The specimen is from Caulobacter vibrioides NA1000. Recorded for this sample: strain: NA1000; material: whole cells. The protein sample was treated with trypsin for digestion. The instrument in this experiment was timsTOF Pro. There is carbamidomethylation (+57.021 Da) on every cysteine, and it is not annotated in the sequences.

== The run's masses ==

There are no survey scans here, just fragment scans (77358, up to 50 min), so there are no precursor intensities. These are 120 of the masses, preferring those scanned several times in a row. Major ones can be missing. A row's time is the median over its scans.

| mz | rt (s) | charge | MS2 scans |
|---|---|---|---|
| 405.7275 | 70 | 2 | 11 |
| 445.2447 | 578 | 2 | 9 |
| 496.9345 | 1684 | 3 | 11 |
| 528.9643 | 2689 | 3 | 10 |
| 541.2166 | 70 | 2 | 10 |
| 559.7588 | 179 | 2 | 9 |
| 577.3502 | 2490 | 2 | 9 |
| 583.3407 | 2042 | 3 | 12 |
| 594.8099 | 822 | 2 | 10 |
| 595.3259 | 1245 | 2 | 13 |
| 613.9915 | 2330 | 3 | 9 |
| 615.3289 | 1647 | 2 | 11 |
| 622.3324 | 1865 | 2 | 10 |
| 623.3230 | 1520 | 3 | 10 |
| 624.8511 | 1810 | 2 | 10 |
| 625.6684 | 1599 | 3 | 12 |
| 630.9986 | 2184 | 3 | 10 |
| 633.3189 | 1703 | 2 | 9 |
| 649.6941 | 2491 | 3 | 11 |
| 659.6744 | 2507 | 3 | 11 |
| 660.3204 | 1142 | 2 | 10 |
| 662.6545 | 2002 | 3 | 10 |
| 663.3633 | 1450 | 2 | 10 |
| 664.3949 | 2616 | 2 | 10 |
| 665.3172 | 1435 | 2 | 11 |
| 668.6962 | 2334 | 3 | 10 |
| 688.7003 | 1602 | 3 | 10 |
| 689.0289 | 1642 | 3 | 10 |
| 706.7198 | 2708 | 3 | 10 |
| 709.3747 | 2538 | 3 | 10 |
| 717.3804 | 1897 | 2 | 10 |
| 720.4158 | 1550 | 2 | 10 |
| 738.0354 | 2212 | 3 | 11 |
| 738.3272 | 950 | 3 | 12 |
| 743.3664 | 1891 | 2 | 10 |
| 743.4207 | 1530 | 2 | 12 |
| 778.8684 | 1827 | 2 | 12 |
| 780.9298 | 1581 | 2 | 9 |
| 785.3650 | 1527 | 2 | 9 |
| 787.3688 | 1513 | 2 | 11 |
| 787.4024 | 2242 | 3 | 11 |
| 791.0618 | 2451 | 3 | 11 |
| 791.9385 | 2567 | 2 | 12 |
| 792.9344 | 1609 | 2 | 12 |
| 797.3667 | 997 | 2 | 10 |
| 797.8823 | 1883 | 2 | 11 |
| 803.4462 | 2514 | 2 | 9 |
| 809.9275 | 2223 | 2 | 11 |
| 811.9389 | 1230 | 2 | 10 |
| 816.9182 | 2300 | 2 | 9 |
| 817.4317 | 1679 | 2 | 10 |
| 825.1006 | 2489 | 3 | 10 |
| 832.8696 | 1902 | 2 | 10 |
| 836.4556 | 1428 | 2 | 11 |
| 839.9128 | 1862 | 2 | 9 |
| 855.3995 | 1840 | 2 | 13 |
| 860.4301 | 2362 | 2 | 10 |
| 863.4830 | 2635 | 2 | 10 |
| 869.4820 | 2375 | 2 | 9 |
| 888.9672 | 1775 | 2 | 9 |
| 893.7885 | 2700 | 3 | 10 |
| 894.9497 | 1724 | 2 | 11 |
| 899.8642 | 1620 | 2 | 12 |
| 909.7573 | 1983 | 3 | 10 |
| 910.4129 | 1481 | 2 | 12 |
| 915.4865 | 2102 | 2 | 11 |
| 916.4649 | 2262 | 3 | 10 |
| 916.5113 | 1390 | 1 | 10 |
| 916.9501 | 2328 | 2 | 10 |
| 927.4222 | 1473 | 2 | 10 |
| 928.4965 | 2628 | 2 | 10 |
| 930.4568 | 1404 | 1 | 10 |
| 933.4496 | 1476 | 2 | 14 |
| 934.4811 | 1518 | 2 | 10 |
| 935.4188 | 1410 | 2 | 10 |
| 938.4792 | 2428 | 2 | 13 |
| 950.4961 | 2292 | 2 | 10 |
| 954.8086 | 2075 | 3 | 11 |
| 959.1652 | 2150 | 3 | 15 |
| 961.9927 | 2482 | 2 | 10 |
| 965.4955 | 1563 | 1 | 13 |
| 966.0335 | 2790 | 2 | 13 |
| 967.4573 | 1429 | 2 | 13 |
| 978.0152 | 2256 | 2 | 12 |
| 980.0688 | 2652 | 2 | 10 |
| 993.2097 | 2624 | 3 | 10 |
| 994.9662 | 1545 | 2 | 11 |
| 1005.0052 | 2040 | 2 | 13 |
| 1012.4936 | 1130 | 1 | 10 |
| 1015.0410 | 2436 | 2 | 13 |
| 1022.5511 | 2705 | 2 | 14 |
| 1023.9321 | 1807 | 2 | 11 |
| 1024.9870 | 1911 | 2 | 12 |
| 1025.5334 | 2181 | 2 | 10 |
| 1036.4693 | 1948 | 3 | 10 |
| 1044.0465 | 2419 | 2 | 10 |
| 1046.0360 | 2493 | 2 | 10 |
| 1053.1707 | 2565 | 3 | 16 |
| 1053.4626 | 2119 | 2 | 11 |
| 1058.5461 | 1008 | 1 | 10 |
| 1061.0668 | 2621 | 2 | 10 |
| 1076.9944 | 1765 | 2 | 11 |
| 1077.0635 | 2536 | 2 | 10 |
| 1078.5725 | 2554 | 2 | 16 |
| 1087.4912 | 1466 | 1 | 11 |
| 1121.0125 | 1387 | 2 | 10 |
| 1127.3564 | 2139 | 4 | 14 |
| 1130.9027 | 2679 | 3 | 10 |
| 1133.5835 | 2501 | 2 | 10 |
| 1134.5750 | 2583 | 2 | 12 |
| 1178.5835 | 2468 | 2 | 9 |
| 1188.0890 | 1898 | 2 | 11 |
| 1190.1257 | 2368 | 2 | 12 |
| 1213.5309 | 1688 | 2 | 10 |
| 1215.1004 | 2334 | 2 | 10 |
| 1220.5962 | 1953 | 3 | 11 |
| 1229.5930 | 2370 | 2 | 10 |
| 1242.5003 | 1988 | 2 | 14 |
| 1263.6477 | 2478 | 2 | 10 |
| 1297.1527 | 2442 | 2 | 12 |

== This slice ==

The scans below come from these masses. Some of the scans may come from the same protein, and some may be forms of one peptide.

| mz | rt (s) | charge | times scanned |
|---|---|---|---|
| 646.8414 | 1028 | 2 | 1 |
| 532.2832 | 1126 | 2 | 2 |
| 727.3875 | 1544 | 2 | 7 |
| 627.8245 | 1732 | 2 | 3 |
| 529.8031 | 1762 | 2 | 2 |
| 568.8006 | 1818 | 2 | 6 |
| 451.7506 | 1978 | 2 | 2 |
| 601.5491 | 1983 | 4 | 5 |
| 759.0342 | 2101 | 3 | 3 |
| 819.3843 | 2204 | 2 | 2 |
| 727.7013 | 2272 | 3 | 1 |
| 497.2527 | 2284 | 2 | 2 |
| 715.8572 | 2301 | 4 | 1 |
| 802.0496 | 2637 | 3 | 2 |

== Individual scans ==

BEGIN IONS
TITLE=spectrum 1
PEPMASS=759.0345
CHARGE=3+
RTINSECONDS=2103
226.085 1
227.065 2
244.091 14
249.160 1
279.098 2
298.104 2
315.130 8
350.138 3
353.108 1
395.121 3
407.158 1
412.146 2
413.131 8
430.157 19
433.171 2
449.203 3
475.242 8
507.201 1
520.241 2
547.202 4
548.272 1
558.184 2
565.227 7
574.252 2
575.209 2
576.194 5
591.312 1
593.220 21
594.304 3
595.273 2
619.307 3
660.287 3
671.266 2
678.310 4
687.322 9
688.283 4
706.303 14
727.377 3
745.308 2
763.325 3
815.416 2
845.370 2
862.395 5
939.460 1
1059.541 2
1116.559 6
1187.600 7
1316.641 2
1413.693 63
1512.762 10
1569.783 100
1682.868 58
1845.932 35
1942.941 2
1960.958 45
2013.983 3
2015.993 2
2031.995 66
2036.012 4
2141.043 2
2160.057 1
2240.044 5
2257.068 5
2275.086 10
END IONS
Interpretation: DQADYIGVPEAGPFKPDHYR, 99%
Source protein: Adenosylhomocysteinase (ahcY, Q9ABH0)
What each peak is: y3 (475.242), y5 (687.322), y6 (815.416), y8 (1059.541), y9 (1116.559), y10 (1187.600), y10 2+ (594.304), y11 (1316.641), y12 (1413.693), y13 (1512.762), y14 (1569.783), y15 (1682.868), y16 (1845.932), y17 (1960.958), y18 (2031.995), y19 (2160.057), b2 (244.091), b3 (315.130), b4 (430.157), b5 (593.220), b6 (706.303), b7 (763.325), b8 (862.395), y17-H2O (1942.941), y18-H2O (2013.983), b2-H2O (226.085), b2-NH3 (227.065), b3-NH3 (298.104), b4-H2O (412.146), b4-NH3 (413.131), b5-H2O (575.209), b5-NH3 (576.194), b8-NH3 (845.370), a5 (565.227), a6 (678.310), precursor (2275.086), int DY (279.098), int ADY (350.138), int DYIG (449.203)

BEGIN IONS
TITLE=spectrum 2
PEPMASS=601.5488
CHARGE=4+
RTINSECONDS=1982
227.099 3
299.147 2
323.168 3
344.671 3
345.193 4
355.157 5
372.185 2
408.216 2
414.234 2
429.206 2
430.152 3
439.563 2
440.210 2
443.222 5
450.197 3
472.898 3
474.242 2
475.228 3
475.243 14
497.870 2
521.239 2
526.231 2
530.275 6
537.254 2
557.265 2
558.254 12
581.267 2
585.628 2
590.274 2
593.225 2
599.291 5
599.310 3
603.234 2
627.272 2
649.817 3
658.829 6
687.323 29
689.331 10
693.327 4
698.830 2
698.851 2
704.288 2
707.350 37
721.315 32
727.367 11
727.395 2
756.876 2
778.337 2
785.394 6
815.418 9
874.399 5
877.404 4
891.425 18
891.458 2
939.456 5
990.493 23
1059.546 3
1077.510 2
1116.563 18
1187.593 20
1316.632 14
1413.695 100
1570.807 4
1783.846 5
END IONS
Compared with scan 1, the neutral mass is about 128.08 Da heavier. The peaks in common include scan 1's y3, y5, y6, y8, y9, y10, y11 and y12. Moved by the same mass: that scan's b2 to 372.185 (b3 here), b3 to 443.222 (b4 here), b4 to 558.254 (b5 here), b5 to 721.315 (b6 here), b7 to 891.425 (b8 here).
Interpretation: KDQADYIGVPEAGPFKPDHYR, 99%
Source protein: Adenosylhomocysteinase (ahcY, Q9ABH0)
What each peak is: y3 (475.243), y4 (590.274), y5 (687.323), y6 (815.418), y6 2+ (408.216), y8 (1059.546), y8 2+ (530.275), y9 (1116.563), y10 (1187.593), y11 (1316.632), y11 2+ (658.829), y12 (1413.695), y12 2+ (707.350), y13 2+ (756.876), y14 2+ (785.394), b3 (372.185), b4 (443.222), b5 (558.254), b6 (721.315), b8 (891.425), b9 (990.493), b19 3+ (689.331), y11-H2O 2+ (649.817), y12-NH3 2+ (698.830), b2-NH3 (227.099), b3-NH3 (355.157), b6-NH3 (704.288), b8-NH3 (874.399), a6 (693.327)

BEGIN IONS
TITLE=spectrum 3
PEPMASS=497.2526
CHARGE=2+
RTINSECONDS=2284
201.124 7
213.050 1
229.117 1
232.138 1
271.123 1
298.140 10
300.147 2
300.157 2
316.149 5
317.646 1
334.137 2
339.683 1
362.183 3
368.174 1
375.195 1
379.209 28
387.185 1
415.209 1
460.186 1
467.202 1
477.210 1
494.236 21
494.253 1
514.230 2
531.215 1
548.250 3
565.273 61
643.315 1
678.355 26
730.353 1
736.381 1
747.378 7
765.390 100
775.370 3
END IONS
Interpretation: DISLADFGR, 99%
Source protein: Adenosylhomocysteinase (ahcY, Q9ABH0)
What each peak is: y2 (232.138), y3 (379.209), y4 (494.236), y5 (565.273), y6 (678.355), y6 2+ (339.683), y7 (765.390), b2 (229.117), b3 (316.149), y3-NH3 (362.183), y4-NH3 (477.210), y5-NH3 (548.250), y7-H2O (747.378), b3-H2O (298.140), a2 (201.124), int LAD (300.157), int ADF (334.137), int SLAD (387.185)

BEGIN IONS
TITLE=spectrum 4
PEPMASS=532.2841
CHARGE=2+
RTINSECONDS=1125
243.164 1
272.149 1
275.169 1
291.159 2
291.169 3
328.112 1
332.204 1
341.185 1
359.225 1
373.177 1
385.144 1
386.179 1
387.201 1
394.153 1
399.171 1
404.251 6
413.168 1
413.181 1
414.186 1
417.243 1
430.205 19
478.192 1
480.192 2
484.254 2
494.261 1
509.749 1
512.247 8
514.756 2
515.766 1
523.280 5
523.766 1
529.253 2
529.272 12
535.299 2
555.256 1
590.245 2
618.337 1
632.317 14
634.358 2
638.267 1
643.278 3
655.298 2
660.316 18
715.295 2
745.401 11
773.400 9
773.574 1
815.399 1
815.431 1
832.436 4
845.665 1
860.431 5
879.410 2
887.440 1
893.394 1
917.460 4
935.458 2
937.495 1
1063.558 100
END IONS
Interpretation: RGTDVMLSGK, 99%
Source protein: Adenosylhomocysteinase (ahcY, Q9ABH0)
What each peak is: y3 (291.169), y4 (404.251), y5 (535.299), y6 (634.358), b4 (430.205), b5 (529.272), b6 (660.316), b7 (773.400), b7 2+ (387.201), b8 (860.431), b9 (917.460), y8-H2O (832.436), b4-NH3 (413.181), b5-NH3 (512.247), b6-NH3 (643.278), a6 (632.317), a7 (745.401), precursor-H2O 2+ (523.280), precursor-NH3 2+ (523.766), precursor (1063.558)

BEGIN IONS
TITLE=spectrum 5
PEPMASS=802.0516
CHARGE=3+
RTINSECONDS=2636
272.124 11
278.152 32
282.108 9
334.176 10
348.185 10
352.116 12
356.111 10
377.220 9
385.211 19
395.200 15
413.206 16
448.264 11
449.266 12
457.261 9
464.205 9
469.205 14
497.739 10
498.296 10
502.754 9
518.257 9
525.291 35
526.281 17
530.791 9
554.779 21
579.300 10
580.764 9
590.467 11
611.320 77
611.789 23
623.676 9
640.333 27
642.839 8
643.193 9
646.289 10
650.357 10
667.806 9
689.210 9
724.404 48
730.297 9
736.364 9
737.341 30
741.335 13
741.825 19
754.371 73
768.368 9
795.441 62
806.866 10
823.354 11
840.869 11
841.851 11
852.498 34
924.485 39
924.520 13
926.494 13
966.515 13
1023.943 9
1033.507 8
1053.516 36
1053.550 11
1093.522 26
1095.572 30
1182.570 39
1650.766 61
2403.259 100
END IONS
Interpretation: DPSILNNPQNEEEEALYAVMK, 99%
Source protein: Adenosylhomocysteinase (ahcY, Q9ABH0)
What each peak is: y2 (278.152), y3 (377.220), y5 (611.320), y6 (724.404), y7 (795.441), y8 (924.485), y9 (1053.516), y10 (1182.570), y14 (1650.766), b4 (413.206), b5 (526.281), b6 (640.333), b7 (754.371), b10 (1093.522), y9-H2O 2+ (518.257), b3-H2O (282.108), b7-H2O (736.364), b7-NH3 (737.341), a3 (272.124), int YAV (334.176), int PQNE (469.205)

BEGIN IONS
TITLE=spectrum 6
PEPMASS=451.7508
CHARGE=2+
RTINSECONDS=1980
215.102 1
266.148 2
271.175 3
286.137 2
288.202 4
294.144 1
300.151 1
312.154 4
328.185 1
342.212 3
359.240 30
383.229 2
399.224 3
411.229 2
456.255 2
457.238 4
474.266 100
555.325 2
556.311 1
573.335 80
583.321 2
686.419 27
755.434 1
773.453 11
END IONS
Interpretation: ESLVDAIR, 99%
Source protein: Adenosylhomocysteinase (ahcY, Q9ABH0)
What each peak is: y2 (288.202), y3 (359.240), y4 (474.266), y5 (573.335), y6 (686.419), y7 (773.453), y2-NH3 (271.175), y3-NH3 (342.212), y4-H2O (456.255), y4-NH3 (457.238), y5-H2O (555.325), y5-NH3 (556.311), y7-H2O (755.434), b3-H2O (312.154), int VD (215.102), int VDA (286.137), int LVD (328.185), int LVDA (399.224)

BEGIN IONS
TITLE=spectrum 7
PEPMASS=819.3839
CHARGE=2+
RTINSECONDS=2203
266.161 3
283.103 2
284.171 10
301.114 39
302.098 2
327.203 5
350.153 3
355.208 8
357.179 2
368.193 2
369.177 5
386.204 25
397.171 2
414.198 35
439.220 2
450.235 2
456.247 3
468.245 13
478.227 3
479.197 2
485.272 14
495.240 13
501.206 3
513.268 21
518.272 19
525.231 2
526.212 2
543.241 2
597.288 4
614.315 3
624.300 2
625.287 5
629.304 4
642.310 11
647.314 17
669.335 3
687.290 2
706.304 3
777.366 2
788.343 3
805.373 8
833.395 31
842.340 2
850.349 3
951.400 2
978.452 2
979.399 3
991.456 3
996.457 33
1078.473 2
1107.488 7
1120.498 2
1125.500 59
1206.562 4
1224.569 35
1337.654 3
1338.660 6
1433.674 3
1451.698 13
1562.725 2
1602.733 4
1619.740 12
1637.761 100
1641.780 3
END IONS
Interpretation: GENLVEYWEYAHK, 99%
Source protein: Adenosylhomocysteinase (ahcY, Q9ABH0)
What each peak is: y2 (284.171), y3 (355.208), y4 (518.272), y5 (647.314), y6 (833.395), y7 (996.457), y8 (1125.500), y9 (1224.569), y10 (1337.654), y10 2+ (669.335), y11 (1451.698), b3 (301.114), b4 (414.198), b5 (513.268), b6 (642.310), b7 (805.373), b8 (991.456), b9 (1120.498), y2-H2O (266.161), y5-H2O (629.304), y7-H2O (978.452), y8-H2O (1107.488), y9-H2O (1206.562), y11-H2O (1433.674), y12-H2O (1562.725), b3-H2O (283.103), b4-NH3 (397.171), b6-H2O (624.300), b6-NH3 (625.287), b7-NH3 (788.343), a4 (386.204), a5 (485.272), a6 (614.315), precursor (1637.761), int NLV (327.203), int YW (350.153), int ENL (357.179), int ENLV (456.247), int EYAH (501.206)

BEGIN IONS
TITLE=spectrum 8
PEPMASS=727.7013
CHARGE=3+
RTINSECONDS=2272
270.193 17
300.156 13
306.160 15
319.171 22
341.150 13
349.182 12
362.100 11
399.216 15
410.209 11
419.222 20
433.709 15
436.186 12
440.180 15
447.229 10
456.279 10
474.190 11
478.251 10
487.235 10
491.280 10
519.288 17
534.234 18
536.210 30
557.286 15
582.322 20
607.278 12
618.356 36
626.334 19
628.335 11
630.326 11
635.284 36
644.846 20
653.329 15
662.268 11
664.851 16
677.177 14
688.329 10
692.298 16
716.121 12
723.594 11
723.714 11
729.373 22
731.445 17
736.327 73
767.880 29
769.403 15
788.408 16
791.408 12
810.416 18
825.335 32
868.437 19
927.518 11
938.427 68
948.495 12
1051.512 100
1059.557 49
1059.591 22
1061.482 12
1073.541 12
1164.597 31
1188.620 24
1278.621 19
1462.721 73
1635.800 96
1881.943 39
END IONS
Interpretation: ADIFVTATGNKDVITVDDMR, 99%
Source protein: Adenosylhomocysteinase (ahcY, Q9ABH0)
What each peak is: y2 (306.160), y4 (536.210), y5 (635.284), y6 (736.327), y8 (948.495), y11 2+ (653.329), y14 2+ (767.880), y15 (1635.800), y17 (1881.943), b3 (300.156), b4 (447.229), int DDM (362.100), int KDVI (456.279)

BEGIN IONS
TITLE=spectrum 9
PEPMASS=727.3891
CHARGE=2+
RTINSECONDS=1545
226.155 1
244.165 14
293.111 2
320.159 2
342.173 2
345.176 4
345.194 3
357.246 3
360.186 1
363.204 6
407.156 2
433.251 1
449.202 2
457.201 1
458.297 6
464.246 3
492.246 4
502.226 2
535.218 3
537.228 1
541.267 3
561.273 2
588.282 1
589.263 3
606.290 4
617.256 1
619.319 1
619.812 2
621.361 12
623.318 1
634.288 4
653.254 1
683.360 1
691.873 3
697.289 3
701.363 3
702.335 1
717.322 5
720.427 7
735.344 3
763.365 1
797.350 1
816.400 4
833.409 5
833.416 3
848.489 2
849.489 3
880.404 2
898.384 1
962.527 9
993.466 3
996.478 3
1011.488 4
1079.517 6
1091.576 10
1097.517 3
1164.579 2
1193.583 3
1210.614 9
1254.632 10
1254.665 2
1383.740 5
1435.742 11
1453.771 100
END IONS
Interpretation: AKYENQVYTLPK, 99%
Source protein: Adenosylhomocysteinase (ahcY, Q9ABH0)
What each peak is: y2 (244.165), y3 (357.246), y4 (458.297), y5 (621.361), y6 (720.427), y7 (848.489), y8 (962.527), y9 (1091.576), y10 (1254.632), y11 2+ (691.873), b3 (363.204), b4 (492.246), b5 (606.290), b7 (833.416), b8 (996.478), b9 (1097.517), b10 (1210.614), y2-H2O (226.155), y10-NH3 2+ (619.319), y11-NH3 2+ (683.360), b3-H2O (345.194), b5-H2O (588.282), b5-NH3 (589.263), b6-NH3 (717.322), b7-NH3 (816.400), b9-H2O (1079.517), b10-NH3 (1193.583), precursor (1453.771), int YE (293.111), int YEN (407.156), int YENQ (535.218)

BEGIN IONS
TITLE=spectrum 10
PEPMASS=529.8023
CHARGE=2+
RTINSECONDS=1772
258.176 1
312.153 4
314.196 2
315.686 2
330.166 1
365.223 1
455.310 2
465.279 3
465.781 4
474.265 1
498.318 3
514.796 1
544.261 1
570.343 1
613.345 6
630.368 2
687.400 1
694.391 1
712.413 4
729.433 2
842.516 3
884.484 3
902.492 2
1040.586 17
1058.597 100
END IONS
Against scan 6, this peptide measures about 156.10 Da heavier. Shifted by that mass: scan 6's y4 to 630.368 (y5 here), y5 to 729.433 (y6 here), y6 to 842.516 (y7 here).
Interpretation: ESLVDAIRR, 99%
Source protein: Adenosylhomocysteinase (ahcY, Q9ABH0)
What each peak is: y4 2+ (258.176), y5 (630.368), y5 2+ (315.686), y6 (729.433), y6 2+ (365.223), y7 (842.516), y8 2+ (465.279), b3 (330.166), b5 (544.261), b8 (884.484), y2-NH3 (314.196), y4-NH3 (498.318), y5-NH3 (613.345), y6-NH3 (712.413), b3-H2O (312.153), precursor (1058.597), y8 2+ iso1 (465.781)

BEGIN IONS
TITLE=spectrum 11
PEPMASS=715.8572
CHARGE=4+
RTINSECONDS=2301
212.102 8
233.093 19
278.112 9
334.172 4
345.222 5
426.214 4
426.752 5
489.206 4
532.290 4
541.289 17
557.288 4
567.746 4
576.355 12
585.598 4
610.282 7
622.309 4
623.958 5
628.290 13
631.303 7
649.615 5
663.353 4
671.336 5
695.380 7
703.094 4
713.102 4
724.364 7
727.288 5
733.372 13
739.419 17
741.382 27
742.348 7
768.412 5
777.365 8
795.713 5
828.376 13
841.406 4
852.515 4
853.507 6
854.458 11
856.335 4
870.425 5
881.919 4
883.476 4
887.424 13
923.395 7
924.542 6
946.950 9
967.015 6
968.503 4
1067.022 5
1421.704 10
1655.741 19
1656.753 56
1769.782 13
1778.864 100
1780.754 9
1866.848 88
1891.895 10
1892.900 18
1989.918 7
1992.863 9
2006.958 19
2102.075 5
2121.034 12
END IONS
Interpretation: AEKDPSILNNPQNEEEEALYAVMKK, 90%
Source protein: Adenosylhomocysteinase (ahcY, Q9ABH0)
What each peak is: y5 (576.355), y6 (739.419), y7 (852.515), y7 2+ (426.752), y13 2+ (777.365), y14 2+ (841.406), y15 (1778.864), y16 (1892.900), y16 2+ (946.950), y17 (2006.958), b6 (628.290), b7 (741.382), b8 (854.458), b9 (968.503), b13 (1421.704), y17-NH3 (1989.918), b6-H2O (610.282), b7-NH3 (724.364), int PQNEEE (727.288)
Another precursor seems to contribute: YNPNPEDAEMLHAMADAVR (3+), giving b2 (278.112), y3 (345.222), b4 (489.206), y8 (870.425), y15 (1655.741), y16 (1769.782), y17 (1866.848)

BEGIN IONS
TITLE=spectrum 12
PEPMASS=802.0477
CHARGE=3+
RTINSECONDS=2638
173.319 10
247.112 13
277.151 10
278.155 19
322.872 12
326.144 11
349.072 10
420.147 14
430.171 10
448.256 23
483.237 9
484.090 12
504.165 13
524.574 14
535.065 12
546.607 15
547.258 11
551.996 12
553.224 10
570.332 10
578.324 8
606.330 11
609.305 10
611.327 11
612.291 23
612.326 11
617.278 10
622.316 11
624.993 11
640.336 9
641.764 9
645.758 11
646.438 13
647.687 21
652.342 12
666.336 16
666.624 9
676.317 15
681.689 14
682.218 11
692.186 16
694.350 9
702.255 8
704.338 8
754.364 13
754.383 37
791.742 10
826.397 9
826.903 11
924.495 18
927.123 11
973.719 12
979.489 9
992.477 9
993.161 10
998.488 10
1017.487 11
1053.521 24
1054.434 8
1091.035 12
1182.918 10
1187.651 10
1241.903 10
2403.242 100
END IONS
Same precursor as scan 5 and at about the same time. The peaks in common include that scan's b6, b7, y2, y5, y8 and y9.
Interpretation: DPSILNNPQNEEEEALYAVMK, 90%
Source protein: Adenosylhomocysteinase (ahcY, Q9ABH0)
What each peak is: y2 (278.155), y4 (448.256), y5 (611.327), y8 (924.495), y9 (1053.521), b6 (640.336), b7 (754.364), b9 (979.489), y12-H2O 2+ (704.338), b6-H2O (622.316)

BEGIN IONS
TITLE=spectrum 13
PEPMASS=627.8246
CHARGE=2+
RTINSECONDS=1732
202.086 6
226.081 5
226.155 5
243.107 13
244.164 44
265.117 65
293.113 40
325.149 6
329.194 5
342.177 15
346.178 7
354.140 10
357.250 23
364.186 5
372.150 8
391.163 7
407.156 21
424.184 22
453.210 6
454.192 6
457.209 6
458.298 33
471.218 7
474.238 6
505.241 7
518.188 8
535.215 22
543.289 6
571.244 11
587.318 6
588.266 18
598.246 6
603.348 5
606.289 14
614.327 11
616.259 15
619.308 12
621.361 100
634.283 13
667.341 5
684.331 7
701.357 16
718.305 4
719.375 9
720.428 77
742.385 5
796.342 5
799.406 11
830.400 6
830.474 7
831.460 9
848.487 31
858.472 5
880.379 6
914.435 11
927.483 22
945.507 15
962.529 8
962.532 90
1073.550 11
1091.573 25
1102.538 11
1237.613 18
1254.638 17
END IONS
Compared with scan 9, the neutral mass is about 199.13 Da lighter. Shared peaks include that scan's y2, y3, y4, y5, y6, y7, y8 and y9. Shifted by that mass: that scan's b4 to 293.113 (b2 here), b5 to 407.156 (b3 here), b7 to 634.283 (b5 here).
Interpretation: YENQVYTLPK, 99%
Source protein: Adenosylhomocysteinase (ahcY, Q9ABH0)
What each peak is: y2 (244.164), y3 (357.250), y4 (458.298), y5 (621.361), y6 (720.428), y7 (848.487), y8 (962.532), y9 (1091.573), b2 (293.113), b3 (407.156), b4 (535.215), b5 (634.283), y2-H2O (226.155), y5-H2O (603.348), y7-H2O (830.474), y7-NH3 (831.460), y8-NH3 (945.507), b4-NH3 (518.188), b7-H2O (880.379), a2 (265.117), a5 (606.289), precursor-NH3 2+ (619.308), precursor (1254.638), int NQ (243.107), int NQV (342.177), int VYT-H2O (346.178), int ENQ-H2O (354.140), int VYT (364.186), int ENQ (372.150), int ENQV (471.218), int NQVY (505.241)
Another precursor seems to contribute: IDLDGQAVDGPR (2+), giving y3 (329.194), y5 (543.289), y6 (614.327), y7 (742.385), y8 (799.406), y9 (914.435)

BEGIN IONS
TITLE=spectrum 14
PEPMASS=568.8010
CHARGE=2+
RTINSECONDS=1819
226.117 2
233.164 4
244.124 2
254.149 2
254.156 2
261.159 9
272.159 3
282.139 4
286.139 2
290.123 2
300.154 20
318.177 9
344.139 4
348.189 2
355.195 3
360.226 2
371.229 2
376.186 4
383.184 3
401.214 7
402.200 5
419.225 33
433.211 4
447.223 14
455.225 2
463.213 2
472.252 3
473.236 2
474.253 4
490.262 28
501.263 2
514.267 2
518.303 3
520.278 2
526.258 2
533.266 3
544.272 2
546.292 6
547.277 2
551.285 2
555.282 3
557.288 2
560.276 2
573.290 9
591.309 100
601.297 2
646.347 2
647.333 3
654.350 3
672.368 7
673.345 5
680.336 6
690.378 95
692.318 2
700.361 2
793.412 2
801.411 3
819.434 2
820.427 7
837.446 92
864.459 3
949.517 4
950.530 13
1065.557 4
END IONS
Against scan 8, this peptide measures about 1044.49 Da lighter. The peaks in common include that scan's b3 and b4. Shifted by that mass: scan 8's y15 to 591.309 (y6 here), y17 to 837.446 (y8 here).
Interpretation: ADIFVTATGNK, 99%
Source protein: Adenosylhomocysteinase (ahcY, Q9ABH0)
What each peak is: y2 (261.159), y3 (318.177), y4 (419.225), y5 (490.262), y6 (591.309), y7 (690.378), y8 (837.446), y9 (950.530), y10 (1065.557), b3 (300.154), b4 (447.223), b5 (546.292), b6 (647.333), y4-H2O (401.214), y4-NH3 (402.200), y5-H2O (472.252), y5-NH3 (473.236), y7-H2O (672.368), y7-NH3 (673.345), y8-NH3 (820.427), b7-H2O (700.361), b8-H2O (801.411), a3 (272.159), int FVT (348.189), int IFV (360.226), int DIF (376.186)

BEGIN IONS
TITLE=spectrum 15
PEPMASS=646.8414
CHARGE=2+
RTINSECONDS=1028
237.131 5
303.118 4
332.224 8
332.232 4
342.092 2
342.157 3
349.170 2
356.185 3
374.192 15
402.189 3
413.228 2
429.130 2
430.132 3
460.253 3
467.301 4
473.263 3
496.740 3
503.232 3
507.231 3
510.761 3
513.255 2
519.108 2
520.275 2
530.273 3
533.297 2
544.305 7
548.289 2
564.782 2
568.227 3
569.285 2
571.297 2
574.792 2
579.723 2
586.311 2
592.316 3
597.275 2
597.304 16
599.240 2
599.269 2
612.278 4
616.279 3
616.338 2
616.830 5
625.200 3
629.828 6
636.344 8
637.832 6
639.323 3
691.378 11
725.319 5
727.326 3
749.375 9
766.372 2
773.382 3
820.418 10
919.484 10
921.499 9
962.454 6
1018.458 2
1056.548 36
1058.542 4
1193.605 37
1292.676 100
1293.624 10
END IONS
Interpretation: VHHVEFPDGKK, 99%
Source protein: Adenosylhomocysteinase (ahcY, Q9ABH0)
What each peak is: y3 (332.232), y5 (544.305), y6 (691.378), y7 (820.418), y8 (919.484), y8 2+ (460.253), y9 (1056.548), y10 (1193.605), y10 2+ (597.304), b2 (237.131), b3 (374.192), b4 (473.263), b6 (749.375), b9 (1018.458), b3-H2O (356.185), b10-H2O 2+ (564.782), precursor-H2O 2+ (637.832), precursor (1292.676), int HHVE (503.232)

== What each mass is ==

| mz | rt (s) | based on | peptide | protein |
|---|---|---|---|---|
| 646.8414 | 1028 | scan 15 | VHHVEFPDGKK | ahcY |
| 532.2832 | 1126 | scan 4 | RGTDVMLSGK | ahcY |
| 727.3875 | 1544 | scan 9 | AKYENQVYTLPK | ahcY |
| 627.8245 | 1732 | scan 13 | YENQVYTLPK | ahcY |
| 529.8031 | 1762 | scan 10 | ESLVDAIRR | ahcY |
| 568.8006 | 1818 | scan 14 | ADIFVTATGNK | ahcY |
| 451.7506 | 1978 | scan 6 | ESLVDAIR | ahcY |
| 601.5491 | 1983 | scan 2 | KDQADYIGVPEAGPFKPDHYR | ahcY |
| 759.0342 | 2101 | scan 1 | DQADYIGVPEAGPFKPDHYR | ahcY |
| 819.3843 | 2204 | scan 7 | GENLVEYWEYAHK | ahcY |
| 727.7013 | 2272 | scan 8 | ADIFVTATGNKDVITVDDMR | ahcY |
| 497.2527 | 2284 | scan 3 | DISLADFGR | ahcY |
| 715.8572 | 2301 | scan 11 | AEKDPSILNNPQNEEEEALYAVMKK | ahcY |
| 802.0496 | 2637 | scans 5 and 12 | DPSILNNPQNEEEEALYAVMK | ahcY |

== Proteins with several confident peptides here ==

- Scans 1, 2, 3, 4, 5, 6, 7, 8, 9, 10, 11, 12, 13, 14 and 15: 14 peptides of Adenosylhomocysteinase (ahcY, Q9ABH0). These scans cover residues 8-16, 101-113, 143-167, 230-247, 302-321, 356-366, 408-419 and 442-462 of its 463 residues.